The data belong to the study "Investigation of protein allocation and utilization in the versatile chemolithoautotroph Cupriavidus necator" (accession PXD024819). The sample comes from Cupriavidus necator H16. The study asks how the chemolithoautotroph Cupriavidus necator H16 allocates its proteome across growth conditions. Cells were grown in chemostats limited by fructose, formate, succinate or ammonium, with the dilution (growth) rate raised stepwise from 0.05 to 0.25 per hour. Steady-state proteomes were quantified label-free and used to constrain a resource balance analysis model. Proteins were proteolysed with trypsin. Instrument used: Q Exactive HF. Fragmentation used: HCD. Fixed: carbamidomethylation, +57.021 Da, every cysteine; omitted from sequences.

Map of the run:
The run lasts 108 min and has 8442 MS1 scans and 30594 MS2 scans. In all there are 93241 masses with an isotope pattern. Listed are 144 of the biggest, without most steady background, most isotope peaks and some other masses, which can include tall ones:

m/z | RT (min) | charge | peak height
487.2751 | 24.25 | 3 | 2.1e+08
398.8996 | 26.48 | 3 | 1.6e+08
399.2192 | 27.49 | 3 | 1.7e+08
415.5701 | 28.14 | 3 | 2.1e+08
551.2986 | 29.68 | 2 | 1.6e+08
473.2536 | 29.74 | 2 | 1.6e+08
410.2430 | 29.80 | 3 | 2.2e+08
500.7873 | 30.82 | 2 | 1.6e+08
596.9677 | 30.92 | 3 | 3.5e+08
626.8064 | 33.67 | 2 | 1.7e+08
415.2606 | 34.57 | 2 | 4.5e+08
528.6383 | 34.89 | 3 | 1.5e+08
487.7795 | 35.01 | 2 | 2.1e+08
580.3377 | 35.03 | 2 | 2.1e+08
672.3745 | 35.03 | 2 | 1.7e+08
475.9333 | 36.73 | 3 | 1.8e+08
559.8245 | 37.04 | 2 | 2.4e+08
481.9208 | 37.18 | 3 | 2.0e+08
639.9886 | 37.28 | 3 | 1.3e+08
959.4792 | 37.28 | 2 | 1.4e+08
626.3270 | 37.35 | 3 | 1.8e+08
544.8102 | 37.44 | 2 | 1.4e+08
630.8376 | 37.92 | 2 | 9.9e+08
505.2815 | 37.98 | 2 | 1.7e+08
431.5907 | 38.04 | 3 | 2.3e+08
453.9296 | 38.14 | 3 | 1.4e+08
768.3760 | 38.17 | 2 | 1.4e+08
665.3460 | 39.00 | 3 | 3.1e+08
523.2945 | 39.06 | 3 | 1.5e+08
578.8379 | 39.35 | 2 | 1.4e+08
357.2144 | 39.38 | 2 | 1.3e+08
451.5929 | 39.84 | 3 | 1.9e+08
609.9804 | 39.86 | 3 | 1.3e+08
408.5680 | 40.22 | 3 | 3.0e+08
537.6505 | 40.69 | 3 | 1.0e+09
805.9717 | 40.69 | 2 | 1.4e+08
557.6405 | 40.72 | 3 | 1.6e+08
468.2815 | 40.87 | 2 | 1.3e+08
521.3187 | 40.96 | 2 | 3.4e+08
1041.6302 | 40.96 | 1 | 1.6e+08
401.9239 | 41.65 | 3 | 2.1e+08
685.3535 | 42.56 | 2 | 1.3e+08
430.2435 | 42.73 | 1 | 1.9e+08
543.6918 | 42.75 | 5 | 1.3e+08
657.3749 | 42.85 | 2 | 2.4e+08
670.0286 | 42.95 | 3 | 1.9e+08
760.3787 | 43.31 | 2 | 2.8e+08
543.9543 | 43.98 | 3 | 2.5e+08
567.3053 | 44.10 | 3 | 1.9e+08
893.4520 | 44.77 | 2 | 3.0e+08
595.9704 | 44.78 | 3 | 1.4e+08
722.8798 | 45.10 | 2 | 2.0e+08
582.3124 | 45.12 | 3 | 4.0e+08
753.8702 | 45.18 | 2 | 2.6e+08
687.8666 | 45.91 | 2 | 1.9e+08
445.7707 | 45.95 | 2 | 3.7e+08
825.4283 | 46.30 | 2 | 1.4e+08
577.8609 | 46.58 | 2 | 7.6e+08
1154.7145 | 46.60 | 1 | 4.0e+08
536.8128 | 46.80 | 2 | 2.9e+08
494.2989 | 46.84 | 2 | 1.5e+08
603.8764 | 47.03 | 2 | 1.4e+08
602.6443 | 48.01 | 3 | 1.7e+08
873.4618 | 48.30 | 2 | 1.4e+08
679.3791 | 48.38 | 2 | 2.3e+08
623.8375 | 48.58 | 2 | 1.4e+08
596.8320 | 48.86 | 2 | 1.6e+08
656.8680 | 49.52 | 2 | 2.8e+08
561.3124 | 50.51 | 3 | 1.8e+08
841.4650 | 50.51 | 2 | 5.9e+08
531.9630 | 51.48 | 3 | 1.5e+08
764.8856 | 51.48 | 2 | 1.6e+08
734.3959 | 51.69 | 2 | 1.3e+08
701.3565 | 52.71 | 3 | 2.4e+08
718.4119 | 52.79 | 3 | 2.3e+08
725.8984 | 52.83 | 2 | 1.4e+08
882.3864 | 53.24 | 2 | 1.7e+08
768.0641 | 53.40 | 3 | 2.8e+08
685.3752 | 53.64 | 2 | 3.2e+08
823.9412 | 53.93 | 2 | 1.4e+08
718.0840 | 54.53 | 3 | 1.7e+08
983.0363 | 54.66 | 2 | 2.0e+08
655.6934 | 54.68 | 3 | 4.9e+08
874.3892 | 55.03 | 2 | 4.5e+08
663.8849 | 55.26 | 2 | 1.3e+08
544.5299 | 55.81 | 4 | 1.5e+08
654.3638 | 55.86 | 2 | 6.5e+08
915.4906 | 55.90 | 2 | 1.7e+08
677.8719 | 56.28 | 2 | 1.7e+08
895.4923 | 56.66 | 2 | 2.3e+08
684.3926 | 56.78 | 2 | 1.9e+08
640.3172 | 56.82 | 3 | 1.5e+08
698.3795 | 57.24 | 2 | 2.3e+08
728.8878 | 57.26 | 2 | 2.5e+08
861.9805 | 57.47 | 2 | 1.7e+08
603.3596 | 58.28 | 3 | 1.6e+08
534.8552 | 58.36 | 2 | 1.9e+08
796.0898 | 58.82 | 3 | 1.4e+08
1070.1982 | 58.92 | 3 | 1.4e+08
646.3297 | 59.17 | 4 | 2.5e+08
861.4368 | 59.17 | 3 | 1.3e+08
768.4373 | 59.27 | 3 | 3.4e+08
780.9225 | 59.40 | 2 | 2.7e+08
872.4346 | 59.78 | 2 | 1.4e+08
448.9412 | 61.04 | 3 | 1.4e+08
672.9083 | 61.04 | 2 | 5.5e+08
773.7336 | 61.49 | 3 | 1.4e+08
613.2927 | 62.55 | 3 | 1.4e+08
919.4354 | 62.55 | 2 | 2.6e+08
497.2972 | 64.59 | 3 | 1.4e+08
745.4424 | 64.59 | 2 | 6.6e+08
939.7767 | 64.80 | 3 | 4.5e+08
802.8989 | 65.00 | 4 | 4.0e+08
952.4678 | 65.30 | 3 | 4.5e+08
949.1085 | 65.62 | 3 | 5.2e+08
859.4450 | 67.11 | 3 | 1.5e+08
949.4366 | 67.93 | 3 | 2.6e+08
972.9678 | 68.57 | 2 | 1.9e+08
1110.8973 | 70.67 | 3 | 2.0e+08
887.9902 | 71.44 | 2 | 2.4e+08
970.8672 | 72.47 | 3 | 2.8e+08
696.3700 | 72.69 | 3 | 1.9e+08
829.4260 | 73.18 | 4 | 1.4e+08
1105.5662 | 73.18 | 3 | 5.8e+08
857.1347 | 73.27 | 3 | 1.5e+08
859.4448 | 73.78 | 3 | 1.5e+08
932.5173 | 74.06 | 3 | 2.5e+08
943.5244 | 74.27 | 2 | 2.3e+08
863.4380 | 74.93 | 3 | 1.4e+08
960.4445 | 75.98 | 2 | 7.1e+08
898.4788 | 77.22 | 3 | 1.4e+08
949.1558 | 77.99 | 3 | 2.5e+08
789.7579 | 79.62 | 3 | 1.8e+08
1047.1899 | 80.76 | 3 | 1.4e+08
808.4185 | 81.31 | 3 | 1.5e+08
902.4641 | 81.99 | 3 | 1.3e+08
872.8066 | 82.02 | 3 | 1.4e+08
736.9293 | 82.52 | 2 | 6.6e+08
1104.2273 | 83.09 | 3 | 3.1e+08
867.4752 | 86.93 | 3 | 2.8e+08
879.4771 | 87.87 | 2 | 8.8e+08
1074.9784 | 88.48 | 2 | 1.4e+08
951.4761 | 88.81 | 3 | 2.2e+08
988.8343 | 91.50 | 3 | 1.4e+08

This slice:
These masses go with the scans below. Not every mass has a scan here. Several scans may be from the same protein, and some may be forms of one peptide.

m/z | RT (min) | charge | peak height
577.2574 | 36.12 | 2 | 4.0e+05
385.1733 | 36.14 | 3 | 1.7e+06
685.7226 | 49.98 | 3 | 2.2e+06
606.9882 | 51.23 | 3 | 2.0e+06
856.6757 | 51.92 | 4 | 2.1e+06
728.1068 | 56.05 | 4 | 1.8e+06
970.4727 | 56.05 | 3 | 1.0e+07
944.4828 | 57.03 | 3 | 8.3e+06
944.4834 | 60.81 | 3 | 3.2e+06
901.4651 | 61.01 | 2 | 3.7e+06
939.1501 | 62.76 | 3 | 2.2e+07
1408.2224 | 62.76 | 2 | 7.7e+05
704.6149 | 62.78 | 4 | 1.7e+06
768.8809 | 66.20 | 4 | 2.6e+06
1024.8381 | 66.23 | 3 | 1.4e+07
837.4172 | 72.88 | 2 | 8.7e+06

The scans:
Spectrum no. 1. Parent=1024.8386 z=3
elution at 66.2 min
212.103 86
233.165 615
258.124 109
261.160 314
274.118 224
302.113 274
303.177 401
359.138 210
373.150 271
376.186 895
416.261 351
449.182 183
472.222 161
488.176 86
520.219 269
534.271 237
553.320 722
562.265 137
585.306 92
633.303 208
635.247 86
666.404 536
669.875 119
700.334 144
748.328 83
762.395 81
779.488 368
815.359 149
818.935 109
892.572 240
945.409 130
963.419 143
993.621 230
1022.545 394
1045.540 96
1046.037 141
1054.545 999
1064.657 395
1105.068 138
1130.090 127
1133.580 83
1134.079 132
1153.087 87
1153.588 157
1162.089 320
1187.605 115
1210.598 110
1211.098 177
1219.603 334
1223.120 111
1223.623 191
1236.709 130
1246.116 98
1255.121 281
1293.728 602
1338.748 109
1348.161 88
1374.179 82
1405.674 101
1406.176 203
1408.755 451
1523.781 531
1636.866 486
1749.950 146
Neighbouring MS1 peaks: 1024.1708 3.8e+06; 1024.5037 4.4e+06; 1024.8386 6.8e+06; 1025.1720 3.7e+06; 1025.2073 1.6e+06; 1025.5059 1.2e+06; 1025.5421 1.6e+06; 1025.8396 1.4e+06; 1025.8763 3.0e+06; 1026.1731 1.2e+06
Interpreted peaks: 1054.545 y20^2+ | 376.186 b3 | 553.320 y5 | 233.165 a2 | 1293.728 y13 | 666.404 y6 | 1523.781 y15 | 1636.866 y16 | 1408.755 y14 | 303.177 y3 | 1064.657 y10 | 1022.545 y20-CH4SO^2+ | 779.488 y7 | 416.261 y4 | 1219.603 y24^2+ | 1162.089 y23^2+ | 261.160 b2 | 1255.121 y25^2+ | 302.113 internal-DW | 373.150 internal-DWA | 520.219 internal-FDWA | 892.572 y8 | 534.271 a4 | 993.621 y9 | 274.118 internal-DW-CO | 359.138 internal-PNM[Oxidation] | 633.303 b5 | 1406.176 y27^2+ iso1 | 1223.623 y25-CH4SO^2+ iso1 | 449.182 internal-FDW | 1211.098 y24-NH3^2+ | 472.222 internal-PNM[Oxidation]I | 1153.588 y23-H2O^2+ iso1 | 1749.950 y17 | 700.334 internal-PNM[Oxidation]ILD | 963.419 b9 | 1046.037 y20-NH3^2+ | 1105.068 y21^2+ | 562.265 b4 | 1134.079 y22^2+ iso1 | 1236.709 y12 | 945.409 b9-H2O | 1130.090 y23-CH4SO^2+ | 1187.605 y24-CH4SO^2+ | 1223.120 y25-CH4SO^2+ | 1210.598 y24-H2O^2+ | 818.935 y16^2+ | 258.124 internal-WA | 1405.674 y27^2+ | 1246.116 y25-H2O^2+ | 1045.540 y20-H2O^2+ | 585.306 internal-PNM[Oxidation]IL | 1348.161 y26^2+ | 1153.087 y23-H2O^2+ | 212.103 internal-PN | 488.176 internal-DWAD | 748.328 b6 | 1133.580 y22^2+ | 762.395 y15^2+
Best match: IFDWADGGTPNM[Oxidation]ILDDGGDATLLLHLGAR selected as M+2 (0.99)

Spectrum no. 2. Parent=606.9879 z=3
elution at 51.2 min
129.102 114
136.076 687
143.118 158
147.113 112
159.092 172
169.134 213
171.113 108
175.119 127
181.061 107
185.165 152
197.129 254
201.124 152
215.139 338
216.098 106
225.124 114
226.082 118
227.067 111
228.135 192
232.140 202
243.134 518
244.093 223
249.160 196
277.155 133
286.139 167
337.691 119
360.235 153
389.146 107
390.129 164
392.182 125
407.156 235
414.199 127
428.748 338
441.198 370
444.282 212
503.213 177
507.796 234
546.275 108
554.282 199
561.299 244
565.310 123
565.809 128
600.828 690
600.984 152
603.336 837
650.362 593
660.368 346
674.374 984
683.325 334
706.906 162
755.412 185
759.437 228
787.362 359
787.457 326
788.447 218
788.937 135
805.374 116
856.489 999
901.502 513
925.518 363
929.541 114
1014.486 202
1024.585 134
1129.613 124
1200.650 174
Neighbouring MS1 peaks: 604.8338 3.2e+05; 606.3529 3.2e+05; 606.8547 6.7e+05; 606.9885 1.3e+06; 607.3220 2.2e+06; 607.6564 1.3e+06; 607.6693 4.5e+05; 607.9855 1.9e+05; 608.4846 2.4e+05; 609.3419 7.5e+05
Interpreted peaks: 674.374 y6 | 603.336 y5 | 600.828 y11^2+ | 136.076 immonium Y | 650.362 y12^2+ | 901.502 y8 | 787.362 b7-H2O | 787.457 y7 | 407.156 b3 | 507.796 y9^2+ | 244.093 b2 | 1014.486 b9-H2O | 249.160 internal-YL-CO | 228.135 internal-IN | 503.213 b4-NH3 | 1200.650 y11 | 159.092 immonium W | 286.139 internal-VAD | 390.129 b3-NH3 | 706.906 y13^2+ | 143.118 internal-VA-CO | 360.235 y3 | 600.984 prec-H2O^3+ | 277.155 internal-YL | 565.809 y10^2+ iso1 | 414.199 internal-ADIN | 392.182 internal-DYL | 1129.613 y10 | 565.310 y10^2+ | 337.691 y6^2+ | 226.082 b2-H2O | 805.374 b7 | 129.102 y1-H2O | 147.113 y1 | 227.067 b2-NH3 | 171.113 internal-VA | 389.146 b3-H2O | 216.098 a2
Best match: QDYLVADINLAGWGRK (0.99)
Probably co-isolated: ELLPVVTIDGR [z=2] - 175.119 y1 | 232.140 y2 | 243.134 b2 | 561.299 y5 | 660.368 y6 | 759.437 y7 | 856.489 y8

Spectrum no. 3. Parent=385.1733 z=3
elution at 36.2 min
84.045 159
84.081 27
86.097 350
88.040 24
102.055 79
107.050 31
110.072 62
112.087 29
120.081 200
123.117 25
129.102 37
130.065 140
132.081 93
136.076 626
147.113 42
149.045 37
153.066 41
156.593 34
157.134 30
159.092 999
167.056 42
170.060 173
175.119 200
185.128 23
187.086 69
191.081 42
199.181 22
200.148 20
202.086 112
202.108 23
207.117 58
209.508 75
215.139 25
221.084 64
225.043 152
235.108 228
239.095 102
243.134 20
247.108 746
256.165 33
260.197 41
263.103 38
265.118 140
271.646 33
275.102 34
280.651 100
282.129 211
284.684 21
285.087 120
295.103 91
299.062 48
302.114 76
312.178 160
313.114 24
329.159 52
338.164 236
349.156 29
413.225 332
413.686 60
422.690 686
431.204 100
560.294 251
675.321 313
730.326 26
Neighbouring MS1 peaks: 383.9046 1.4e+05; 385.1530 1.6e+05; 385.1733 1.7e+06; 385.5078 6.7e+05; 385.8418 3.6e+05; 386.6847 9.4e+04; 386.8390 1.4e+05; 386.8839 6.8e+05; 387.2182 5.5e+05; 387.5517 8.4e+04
Interpreted peaks: 159.092 immonium W | 422.690 y6-NH3^2+ | 136.076 immonium Y | 413.225 y3 | 675.321 y5 | 560.294 y4 | 338.164 y5^2+ | 235.108 internal-DF-CO | 175.119 y1 | 120.081 immonium F | 312.178 y2 | 84.045 immonium E-H2O | 265.118 a2 | 280.651 y4^2+ | 431.204 y6^2+ | 102.055 a1 | 302.114 internal-WD | 110.072 immonium H | 207.117 y3^2+ | 329.159 y5-H2O^2+ | 263.103 internal-DF | 156.593 y2^2+ | 275.102 b2-H2O | 271.646 y4-H2O^2+ | 112.087 immonium R-NH3 | 88.040 immonium D
Best match: EYWDFTHR (0.99)

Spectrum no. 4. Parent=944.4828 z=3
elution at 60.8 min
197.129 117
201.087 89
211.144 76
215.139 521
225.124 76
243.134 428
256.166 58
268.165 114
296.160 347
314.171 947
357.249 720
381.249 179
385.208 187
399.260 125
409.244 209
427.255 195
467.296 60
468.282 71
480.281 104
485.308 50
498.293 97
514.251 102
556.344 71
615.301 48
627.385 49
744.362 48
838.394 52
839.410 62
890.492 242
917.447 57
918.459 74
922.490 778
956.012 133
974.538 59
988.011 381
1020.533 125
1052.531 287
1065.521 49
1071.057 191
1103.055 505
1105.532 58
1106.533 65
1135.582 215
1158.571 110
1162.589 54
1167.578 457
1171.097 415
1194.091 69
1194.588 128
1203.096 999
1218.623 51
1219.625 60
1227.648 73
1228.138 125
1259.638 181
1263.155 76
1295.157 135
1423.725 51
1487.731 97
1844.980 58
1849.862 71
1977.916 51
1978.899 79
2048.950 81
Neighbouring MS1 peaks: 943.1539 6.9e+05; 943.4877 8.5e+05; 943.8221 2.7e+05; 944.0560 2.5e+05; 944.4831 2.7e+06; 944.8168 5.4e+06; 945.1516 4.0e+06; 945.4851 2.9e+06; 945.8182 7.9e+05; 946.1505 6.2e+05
Interpreted peaks: 1203.096 y22^2+ | 314.171 b3 | 922.490 y17^2+ | 357.249 y3 | 215.139 a2 | 1103.055 y20^2+ | 1167.578 y21^2+ | 243.134 b2 | 1171.097 y22-CH4SO^2+ | 988.011 y18^2+ | 296.160 b3-H2O | 1052.531 y19^2+ | 890.492 y17-CH4SO^2+ | 1135.582 y21-CH4SO^2+ | 409.244 b4-H2O | 427.255 b4 | 1071.057 y20-CH4SO^2+ | 385.208 internal-AIAE | 1259.638 y23^2+ | 1295.157 y24^2+ | 956.012 y18-CH4SO^2+ | 1194.588 y22-NH3^2+ | 399.260 a4 | 1020.533 y19-CH4SO^2+ | 268.165 internal-PGL | 1158.571 y21-H2O^2+ | 480.281 b5-H2O | 498.293 b5 | 201.087 internal-AE | 211.144 internal-PL | 1263.155 y24-CH4SO^2+ | 225.124 b2-H2O | 1227.648 y11-H2O | 556.344 y5 | 468.282 y4-NH3 | 1194.091 y22-H2O^2+ | 839.410 b8-H2O | 467.296 y4-H2O | 974.538 y9 | 256.166 internal-AIA | 485.308 y4 | 627.385 y6
Best match: EIAIAETEMPGLM[Oxidation]AIRDEFAAAQPLK (0.99)

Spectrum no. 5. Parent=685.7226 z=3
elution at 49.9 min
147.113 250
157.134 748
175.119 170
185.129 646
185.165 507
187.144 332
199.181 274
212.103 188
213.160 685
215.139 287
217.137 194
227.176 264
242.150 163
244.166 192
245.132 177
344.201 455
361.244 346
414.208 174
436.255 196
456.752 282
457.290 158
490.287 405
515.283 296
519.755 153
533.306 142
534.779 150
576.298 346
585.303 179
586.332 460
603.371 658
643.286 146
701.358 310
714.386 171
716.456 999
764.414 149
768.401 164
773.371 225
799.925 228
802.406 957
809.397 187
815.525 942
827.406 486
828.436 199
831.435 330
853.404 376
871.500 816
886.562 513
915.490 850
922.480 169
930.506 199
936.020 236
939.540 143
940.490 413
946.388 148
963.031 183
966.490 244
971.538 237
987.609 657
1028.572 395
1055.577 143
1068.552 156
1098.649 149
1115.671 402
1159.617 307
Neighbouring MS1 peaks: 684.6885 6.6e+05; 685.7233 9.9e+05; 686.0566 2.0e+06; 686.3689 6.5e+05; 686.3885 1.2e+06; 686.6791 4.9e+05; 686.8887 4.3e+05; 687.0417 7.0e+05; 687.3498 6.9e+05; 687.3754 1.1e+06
Interpreted peaks: 716.456 y6 | 815.525 y7 | 157.134 a2 | 213.160 internal-VL | 603.371 y5 | 987.609 y9 | 185.129 b2 | 886.562 y8 | 185.165 internal-VL-CO | 827.406 b8 | 940.490 b9 | 490.287 y4 | 1115.671 y10 | 361.244 y3 | 576.298 b11-H2O^2+ | 187.144 internal-TI-CO | 215.139 internal-TI | 199.181 internal-LI-CO | 227.176 internal-LI | 147.113 y1 | 971.538 y18^2+ | 936.020 y17^2+ | 809.397 b8-H2O | 963.031 y18-NH3^2+ | 585.303 b11^2+ | 414.208 b8^2+ | 922.480 b9-H2O | 242.150 b3 | 1068.552 b10 | 534.779 b10^2+ | 1098.649 y10-NH3 | 939.540 y18-CH4SO^2+
Best match: IAGSLHM[Oxidation]TIQTAVLIETLK (0.99)

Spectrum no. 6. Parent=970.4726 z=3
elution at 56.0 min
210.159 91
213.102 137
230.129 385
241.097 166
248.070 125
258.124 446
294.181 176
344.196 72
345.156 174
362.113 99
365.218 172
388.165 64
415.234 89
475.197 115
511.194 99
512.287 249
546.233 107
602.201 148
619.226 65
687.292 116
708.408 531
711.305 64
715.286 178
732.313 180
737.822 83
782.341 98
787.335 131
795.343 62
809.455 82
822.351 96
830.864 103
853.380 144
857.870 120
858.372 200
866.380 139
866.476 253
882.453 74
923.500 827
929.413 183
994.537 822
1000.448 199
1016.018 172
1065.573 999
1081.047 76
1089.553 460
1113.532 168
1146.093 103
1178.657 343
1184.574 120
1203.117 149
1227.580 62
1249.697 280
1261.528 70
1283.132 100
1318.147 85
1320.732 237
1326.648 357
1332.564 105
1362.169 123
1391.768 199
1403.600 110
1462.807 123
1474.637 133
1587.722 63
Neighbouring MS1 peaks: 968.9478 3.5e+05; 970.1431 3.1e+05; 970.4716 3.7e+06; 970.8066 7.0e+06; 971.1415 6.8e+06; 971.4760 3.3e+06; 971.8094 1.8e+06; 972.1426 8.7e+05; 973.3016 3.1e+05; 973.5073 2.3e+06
Interpreted peaks: 1065.573 y11 | 923.500 y9 | 994.537 y10 | 708.408 y6 | 1089.553 y22^2+ | 258.124 b2 | 230.129 a2 | 1326.648 y26^2+ | 1178.657 y12 | 1249.697 y13 | 866.476 y8 | 512.287 y4 | 1320.732 y14 | 858.372 b16-NH3^2+ iso1 | 1391.768 y15 | 732.313 b6 | 715.286 b6-NH3 | 294.181 y2 | 345.156 b3 | 1016.018 y21^2+ | 365.218 y3 | 1203.117 y24^2+ | 602.201 b5-NH3 | 866.380 b16^2+ | 248.070 internal-SC | 1462.807 y16 | 1362.169 y27^2+ | 857.870 b16-NH3^2+ | 475.197 internal-SCNI | 1146.093 y23^2+ | 830.864 b15^2+ | 1283.132 y25^2+ | 362.113 internal-SCN | 822.351 b15-NH3^2+ | 415.234 internal-PVFA | 809.455 y7 | 1081.047 y22-NH3^2+ | 344.196 internal-PVF | 619.226 b5 | 388.165 internal-CNI | 795.343 b14^2+
Best match: WASCNIFSTQDHAAAAIAAGGTPVFAFK (0.99)

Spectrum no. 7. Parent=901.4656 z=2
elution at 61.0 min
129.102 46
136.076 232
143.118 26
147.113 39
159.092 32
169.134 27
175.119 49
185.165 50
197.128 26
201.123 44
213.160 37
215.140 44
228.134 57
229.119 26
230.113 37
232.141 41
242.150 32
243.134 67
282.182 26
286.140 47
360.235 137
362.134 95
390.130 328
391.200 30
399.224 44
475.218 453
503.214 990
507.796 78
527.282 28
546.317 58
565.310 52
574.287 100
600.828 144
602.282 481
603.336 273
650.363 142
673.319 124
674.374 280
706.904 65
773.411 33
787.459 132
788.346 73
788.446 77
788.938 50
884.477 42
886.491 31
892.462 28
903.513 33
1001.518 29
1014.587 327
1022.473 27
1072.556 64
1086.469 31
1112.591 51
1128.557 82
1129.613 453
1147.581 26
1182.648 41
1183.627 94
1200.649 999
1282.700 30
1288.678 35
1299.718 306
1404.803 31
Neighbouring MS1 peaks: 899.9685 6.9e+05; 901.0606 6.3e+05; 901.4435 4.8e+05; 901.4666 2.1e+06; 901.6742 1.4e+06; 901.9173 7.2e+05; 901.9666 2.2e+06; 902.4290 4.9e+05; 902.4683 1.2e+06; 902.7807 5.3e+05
Relative to scan 2, the neutral mass is about 17.03 Da lighter. Recurring here: that scan's y7, y9^2+, y10, y10^2+, y11, y11^2+, y12^2+ and y13^2+. Moved by the same mass: scan 2's b3 to 390.130, b7 to 788.346.
Interpreted peaks: 1200.649 y11 | 503.214 b4 | 602.282 b5 | 1129.613 y10 | 475.218 a4 | 390.130 b3 | 1014.587 y9 | 1299.718 y12 | 674.374 y6 | 603.336 y5 | 136.076 immonium Y | 600.828 y11^2+ | 650.363 y12^2+ | 360.235 y3 | 787.459 y7 | 673.319 b6 | 574.287 a5 | 362.134 a3 | 1183.627 y11-NH3 | 1128.557 b10 | 507.796 y9^2+ | 788.346 b7 | 706.904 y13^2+ | 546.317 y4 | 228.134 internal-IN | 565.310 y10^2+ | 1112.591 y10-NH3 | 185.165 internal-LV-CO | 286.140 internal-VAD | 129.102 y1-H2O | 399.224 internal-LVAD | 201.123 internal-DI-CO | 884.477 y8-NH3 | 1182.648 y11-H2O | 147.113 y1 | 213.160 internal-LV | 242.150 internal-LAG | 159.092 immonium W | 1282.700 y12-NH3 | 892.462 prec-H2O^2+ | 229.119 internal-DI
Best match: [Gln->pyro-Glu]-QDYLVADINLAGWGRK (0.99)

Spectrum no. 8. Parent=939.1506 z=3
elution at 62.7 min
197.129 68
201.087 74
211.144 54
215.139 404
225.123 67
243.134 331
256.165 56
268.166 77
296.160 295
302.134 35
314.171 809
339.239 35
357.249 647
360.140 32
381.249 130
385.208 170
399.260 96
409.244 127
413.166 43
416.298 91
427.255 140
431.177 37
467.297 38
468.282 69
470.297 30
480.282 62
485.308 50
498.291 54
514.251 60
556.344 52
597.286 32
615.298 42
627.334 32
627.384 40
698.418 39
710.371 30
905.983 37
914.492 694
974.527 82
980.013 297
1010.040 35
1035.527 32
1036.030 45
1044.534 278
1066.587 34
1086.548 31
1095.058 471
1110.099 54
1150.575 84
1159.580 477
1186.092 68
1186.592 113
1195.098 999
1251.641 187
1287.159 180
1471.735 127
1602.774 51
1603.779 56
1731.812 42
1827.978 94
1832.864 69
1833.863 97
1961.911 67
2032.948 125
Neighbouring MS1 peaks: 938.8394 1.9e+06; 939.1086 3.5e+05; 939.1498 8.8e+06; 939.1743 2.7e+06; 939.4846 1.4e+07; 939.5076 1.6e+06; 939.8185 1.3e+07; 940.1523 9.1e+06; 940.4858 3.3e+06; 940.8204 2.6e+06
Compared with scan 4, the neutral mass is about 16.00 Da lighter. The peaks in common include that scan's b3, b4, b5, y3, y4, y5, y6 and y9. Shifted by that mass, divided by the ion's charge: that scan's y17^2+ to 914.492, y18^2+ to 980.013, y19^2+ to 1044.534, y20^2+ to 1095.058, y21^2+ to 1159.580.
Interpreted peaks: 1195.098 y22^2+ | 314.171 b3 | 914.492 y17^2+ | 357.249 y3 | 1159.580 y21^2+ | 1095.058 y20^2+ | 215.139 a2 | 243.134 b2 | 980.013 y18^2+ | 296.160 b3-H2O | 1044.534 y19^2+ | 1251.641 y23^2+ | 1287.159 y24^2+ | 385.208 internal-AIAE | 427.255 b4 | 409.244 b4-H2O | 1186.592 y22-NH3^2+ | 399.260 a4 | 1827.978 y17 | 1150.575 y21-H2O^2+ | 974.527 y9 | 268.166 internal-PGL | 201.087 internal-AE | 468.282 y4-NH3 | 1186.092 y22-H2O^2+ | 225.123 b2-H2O | 480.282 b5-H2O | 256.165 internal-AIA | 211.144 internal-PL | 498.291 b5 | 556.344 y5 | 485.308 y4 | 1036.030 y19-NH3^2+ | 627.384 y6 | 698.418 y7 | 467.297 y4-H2O | 905.983 y17-NH3^2+ | 431.177 internal-AETE | 339.239 y3-H2O | 302.134 internal-AET | 360.140 internal-ETE | 1035.527 y19-H2O^2+ | 627.334 b6 | 1086.548 y20-NH3^2+ | 710.371 b7-H2O | 470.297 a5
Best match: EIAIAETEMPGLMAIRDEFAAAQPLK (0.99)

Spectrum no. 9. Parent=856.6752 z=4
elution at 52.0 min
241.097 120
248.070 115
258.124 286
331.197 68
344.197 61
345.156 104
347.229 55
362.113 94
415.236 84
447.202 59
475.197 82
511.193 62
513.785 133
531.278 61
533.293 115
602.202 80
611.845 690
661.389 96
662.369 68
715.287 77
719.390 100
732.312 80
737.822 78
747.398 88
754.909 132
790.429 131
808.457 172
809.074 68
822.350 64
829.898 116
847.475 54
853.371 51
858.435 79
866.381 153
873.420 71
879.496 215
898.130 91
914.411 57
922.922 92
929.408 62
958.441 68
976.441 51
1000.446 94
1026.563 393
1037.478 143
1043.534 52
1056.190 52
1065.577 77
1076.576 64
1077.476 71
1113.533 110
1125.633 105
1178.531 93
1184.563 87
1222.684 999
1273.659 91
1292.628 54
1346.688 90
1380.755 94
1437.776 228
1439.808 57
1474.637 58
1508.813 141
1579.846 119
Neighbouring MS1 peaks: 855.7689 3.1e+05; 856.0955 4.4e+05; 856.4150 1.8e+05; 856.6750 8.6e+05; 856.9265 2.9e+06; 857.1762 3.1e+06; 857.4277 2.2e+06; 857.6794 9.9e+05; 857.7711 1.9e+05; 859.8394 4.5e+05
Compared with scan 6, the neutral mass is about 514.28 Da heavier. The peaks in common include that scan's b2, b3, b6 and b16^2+. Shifted by that mass: that scan's y2 to 808.457 (y7 here), y3 to 879.496 (y8 here), y4 to 1026.563 (y9 here), y6 to 1222.684 (y11 here), y8 to 1380.755 (y13 here).
Interpreted peaks: 1222.684 y11 | 611.845 y11^2+ | 1026.563 y9 | 258.124 b2 | 1437.776 y14 | 879.496 y8 | 808.457 y7 | 866.381 b16^2+ | 1508.813 y15 | 513.785 y9^2+ | 754.909 y15^2+ | 790.429 y16^2+ | 1579.846 y16 | 533.293 y5 | 248.070 internal-SC | 1125.633 y10 | 345.156 b3 | 719.390 y14^2+ | 661.389 y6 | 1380.755 y13 | 362.113 internal-SCN | 922.922 b17^2+ | 898.130 y27^3+ | 1346.688 y27^2+ | 415.236 internal-PVFA | 475.197 internal-SCNI | 602.202 b5-NH3 | 732.312 b6 | 715.287 b6-NH3 | 331.197 y6^2+ | 662.369 y12^2+ | 958.441 b18^2+ | 822.350 b15-NH3^2+ | 344.197 internal-PVF | 914.411 b17-NH3^2+ | 347.229 y3 | 1056.190 y31^3+
Best match: WASCNIFSTQDHAAAAIAAGGTPVFAFKGESLK (0.99)

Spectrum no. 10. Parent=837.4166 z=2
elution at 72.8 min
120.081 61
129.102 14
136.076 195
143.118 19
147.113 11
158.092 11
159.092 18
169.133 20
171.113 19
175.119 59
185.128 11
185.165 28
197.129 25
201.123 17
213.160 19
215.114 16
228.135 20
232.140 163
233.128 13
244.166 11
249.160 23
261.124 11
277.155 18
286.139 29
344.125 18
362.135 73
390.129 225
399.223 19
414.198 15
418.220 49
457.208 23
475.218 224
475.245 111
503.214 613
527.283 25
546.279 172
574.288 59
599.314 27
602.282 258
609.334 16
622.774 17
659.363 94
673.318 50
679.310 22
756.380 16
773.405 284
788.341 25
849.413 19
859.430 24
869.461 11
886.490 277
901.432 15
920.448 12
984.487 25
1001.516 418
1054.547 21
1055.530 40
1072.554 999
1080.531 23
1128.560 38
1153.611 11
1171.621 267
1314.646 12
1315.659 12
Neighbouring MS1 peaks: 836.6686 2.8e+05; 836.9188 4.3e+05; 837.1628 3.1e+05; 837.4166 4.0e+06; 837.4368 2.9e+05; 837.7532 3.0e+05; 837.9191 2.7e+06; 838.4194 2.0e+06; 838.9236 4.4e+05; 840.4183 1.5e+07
Against scan 7, this peptide measures about 128.10 Da lighter. The peaks in common include scan 7's b3, b4, b5, b6, b7 and b10. Moved by the same mass: scan 7's y3 to 232.140 (y2 here), y4 to 418.220 (y3 here), y5 to 475.245 (y4 here), y6 to 546.279 (y5 here), y7 to 659.363 (y6 here).
Interpreted peaks: 1072.554 y10 | 503.214 b4 | 1001.516 y9 | 773.405 y7 | 886.490 y8 | 1171.621 y11 | 602.282 b5 | 390.129 b3 | 475.218 a4 | 136.076 immonium Y | 546.279 y5 | 232.140 y2 | 475.245 y4 | 659.363 y6 | 362.135 a3 | 574.288 a5 | 175.119 y1 | 673.318 b6 | 418.220 y3 | 1055.530 y10-NH3 | 1128.560 b10 | 286.139 internal-VAD | 185.165 internal-LV-CO | 984.487 y9-NH3 | 788.341 b7 | 249.160 internal-YL-CO | 1054.547 y10-H2O | 228.135 internal-IN | 399.223 internal-LVAD | 213.160 internal-LV | 143.118 internal-VA-CO | 171.113 internal-VA | 159.092 immonium W | 277.155 internal-YL | 756.380 y7-NH3 | 215.114 y2-NH3 | 414.198 internal-ADIN | 901.432 b8 | 869.461 y8-NH3 | 158.092 y1-NH3 | 1153.611 y11-H2O | 185.128 internal-LA
Best match: [Gln->pyro-Glu]-QDYLVADINLAGWGR (0.99)

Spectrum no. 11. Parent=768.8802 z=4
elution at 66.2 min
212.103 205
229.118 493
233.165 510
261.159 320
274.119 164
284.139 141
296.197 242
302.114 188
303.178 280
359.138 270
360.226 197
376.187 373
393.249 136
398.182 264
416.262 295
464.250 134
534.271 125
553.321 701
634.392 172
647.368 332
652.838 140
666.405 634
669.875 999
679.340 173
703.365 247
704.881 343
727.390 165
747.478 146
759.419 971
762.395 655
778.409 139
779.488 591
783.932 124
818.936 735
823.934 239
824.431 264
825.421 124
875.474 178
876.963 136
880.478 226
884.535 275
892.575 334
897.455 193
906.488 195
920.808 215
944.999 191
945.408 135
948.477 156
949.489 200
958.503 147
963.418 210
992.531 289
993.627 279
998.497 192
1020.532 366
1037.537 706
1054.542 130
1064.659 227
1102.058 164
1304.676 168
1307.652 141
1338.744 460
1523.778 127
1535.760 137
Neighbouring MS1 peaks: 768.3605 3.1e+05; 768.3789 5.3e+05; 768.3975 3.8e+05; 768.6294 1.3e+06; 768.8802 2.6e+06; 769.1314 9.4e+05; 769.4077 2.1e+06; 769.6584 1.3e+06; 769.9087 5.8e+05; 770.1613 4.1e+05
Interpreted peaks: 818.936 y16^2+ | 553.321 y5 | 762.395 y15^2+ | 666.405 y6 | 779.488 y7 | 233.165 a2 | 229.118 internal-LD | 376.187 b3 | 704.881 y14^2+ | 892.575 y8 | 647.368 y13^2+ | 261.159 b2 | 416.262 y4 | 303.178 y3 | 993.627 y9 | 359.138 internal-PNM[Oxidation] | 703.365 y20^3+ | 1064.659 y10 | 963.418 b9 | 212.103 internal-PN | 302.114 internal-DW | 875.474 y17^2+ | 274.119 internal-DW-CO | 1535.760 prec^2+ | 945.408 b9-H2O | 1054.542 y20^2+ | 1523.778 y15
Best match: IFDWADGGTPNM[Oxidation]ILDDGGDATLLLHLGAR selected as M+2 (0.98)

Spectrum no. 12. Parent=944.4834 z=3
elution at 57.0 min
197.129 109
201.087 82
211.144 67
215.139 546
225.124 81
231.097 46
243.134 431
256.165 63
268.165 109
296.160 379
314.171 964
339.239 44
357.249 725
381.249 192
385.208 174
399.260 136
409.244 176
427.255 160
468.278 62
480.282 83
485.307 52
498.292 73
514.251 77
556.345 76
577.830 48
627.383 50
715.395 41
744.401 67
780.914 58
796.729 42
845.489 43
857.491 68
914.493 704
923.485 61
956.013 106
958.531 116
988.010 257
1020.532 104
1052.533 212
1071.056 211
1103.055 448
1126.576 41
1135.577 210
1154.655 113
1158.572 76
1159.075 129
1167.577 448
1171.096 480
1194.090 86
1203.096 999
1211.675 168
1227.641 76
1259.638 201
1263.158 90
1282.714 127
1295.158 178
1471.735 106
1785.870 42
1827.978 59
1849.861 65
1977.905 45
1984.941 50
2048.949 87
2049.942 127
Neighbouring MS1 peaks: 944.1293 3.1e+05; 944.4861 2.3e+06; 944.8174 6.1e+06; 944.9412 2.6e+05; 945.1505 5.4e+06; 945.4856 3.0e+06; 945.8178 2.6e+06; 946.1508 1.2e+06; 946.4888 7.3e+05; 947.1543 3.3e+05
Same precursor as scan 4, but 4 min earlier. A modification may sit on another residue here, which would move the fragments between the two sites. Recurring here: that scan's y6, y18^2+, y19^2+, y20^2+, y21^2+, y22^2+, y23^2+ and y24^2+.
Interpreted peaks: 1203.096 y22^2+ | 314.171 b3 | 357.249 y3 | 914.493 y17^2+ | 215.139 a2 | 1171.096 y22-CH4SO^2+ | 1167.577 y21^2+ | 1103.055 y20^2+ | 243.134 b2 | 296.160 b3-H2O | 988.010 y18^2+ | 1052.533 y19^2+ | 1071.056 y20-CH4SO^2+ | 1135.577 y21-CH4SO^2+ | 1259.638 y23^2+ | 1295.158 y24^2+ | 409.244 b4-H2O | 385.208 internal-AIAE | 427.255 b4 | 399.260 a4 | 1159.075 y21-H2O^2+ iso1 | 268.165 internal-PGL | 956.013 y18-CH4SO^2+ | 1020.532 y19-CH4SO^2+ | 1263.158 y24-CH4SO^2+ | 1194.090 y22-H2O^2+ | 480.282 b5-H2O | 201.087 internal-AE | 225.124 b2-H2O | 1227.641 y11-H2O | 1158.572 y21-H2O^2+ | 556.345 y5 | 498.292 b5 | 211.144 internal-PL | 256.165 internal-AIA | 468.278 y4-NH3 | 1827.978 y17 | 780.914 y14^2+ | 485.307 y4 | 627.383 y6 | 231.097 internal-ET | 339.239 y3-H2O | 845.489 y8 | 715.395 y13^2+
Best match: EIAIAETEM[Oxidation]PGLMAIRDEFAAAQPLK (0.99)

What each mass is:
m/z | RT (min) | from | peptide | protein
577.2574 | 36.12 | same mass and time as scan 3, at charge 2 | EYWDFTHR | ahcY
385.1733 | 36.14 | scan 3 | EYWDFTHR | ahcY
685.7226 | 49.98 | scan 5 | IAGSLHM[Oxidation]TIQTAVLIETLK | ahcY
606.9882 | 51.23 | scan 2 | QDYLVADINLAGWGRK | ahcY
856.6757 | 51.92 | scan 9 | WASCNIFSTQDHAAAAIAAGGTPVFAFKGESLK | ahcY
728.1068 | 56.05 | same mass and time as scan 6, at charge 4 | WASCNIFSTQDHAAAAIAAGGTPVFAFK | ahcY
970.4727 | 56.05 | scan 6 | WASCNIFSTQDHAAAAIAAGGTPVFAFK | ahcY
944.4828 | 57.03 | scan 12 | EIAIAETEM[Oxidation]PGLMAIRDEFAAAQPLK | ahcY
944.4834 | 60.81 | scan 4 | EIAIAETEMPGLM[Oxidation]AIRDEFAAAQPLK | ahcY
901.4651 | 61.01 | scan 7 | [Gln->pyro-Glu]-QDYLVADINLAGWGRK | ahcY
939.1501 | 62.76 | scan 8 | EIAIAETEMPGLMAIRDEFAAAQPLK | ahcY
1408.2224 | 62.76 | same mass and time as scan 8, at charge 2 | EIAIAETEMPGLMAIRDEFAAAQPLK | ahcY
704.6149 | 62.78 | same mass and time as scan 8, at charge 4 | EIAIAETEMPGLMAIRDEFAAAQPLK | ahcY
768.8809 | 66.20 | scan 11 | IFDWADGGTPNM[Oxidation]ILDDGGDATLLLHLGAR selected as M+2 | ahcY
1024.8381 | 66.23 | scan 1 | IFDWADGGTPNM[Oxidation]ILDDGGDATLLLHLGAR selected as M+2 | ahcY
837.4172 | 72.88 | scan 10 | [Gln->pyro-Glu]-QDYLVADINLAGWGR | ahcY

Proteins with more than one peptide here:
- Scans 1, 2, 3, 4, 5, 6, 7, 8, 9, 10, 11 and 12: 8 peptides of Adenosylhomocysteinase (ahcY, Q0KF25). These scans cover residues 9-50, 54-72 and 80-149 of its 472 residues.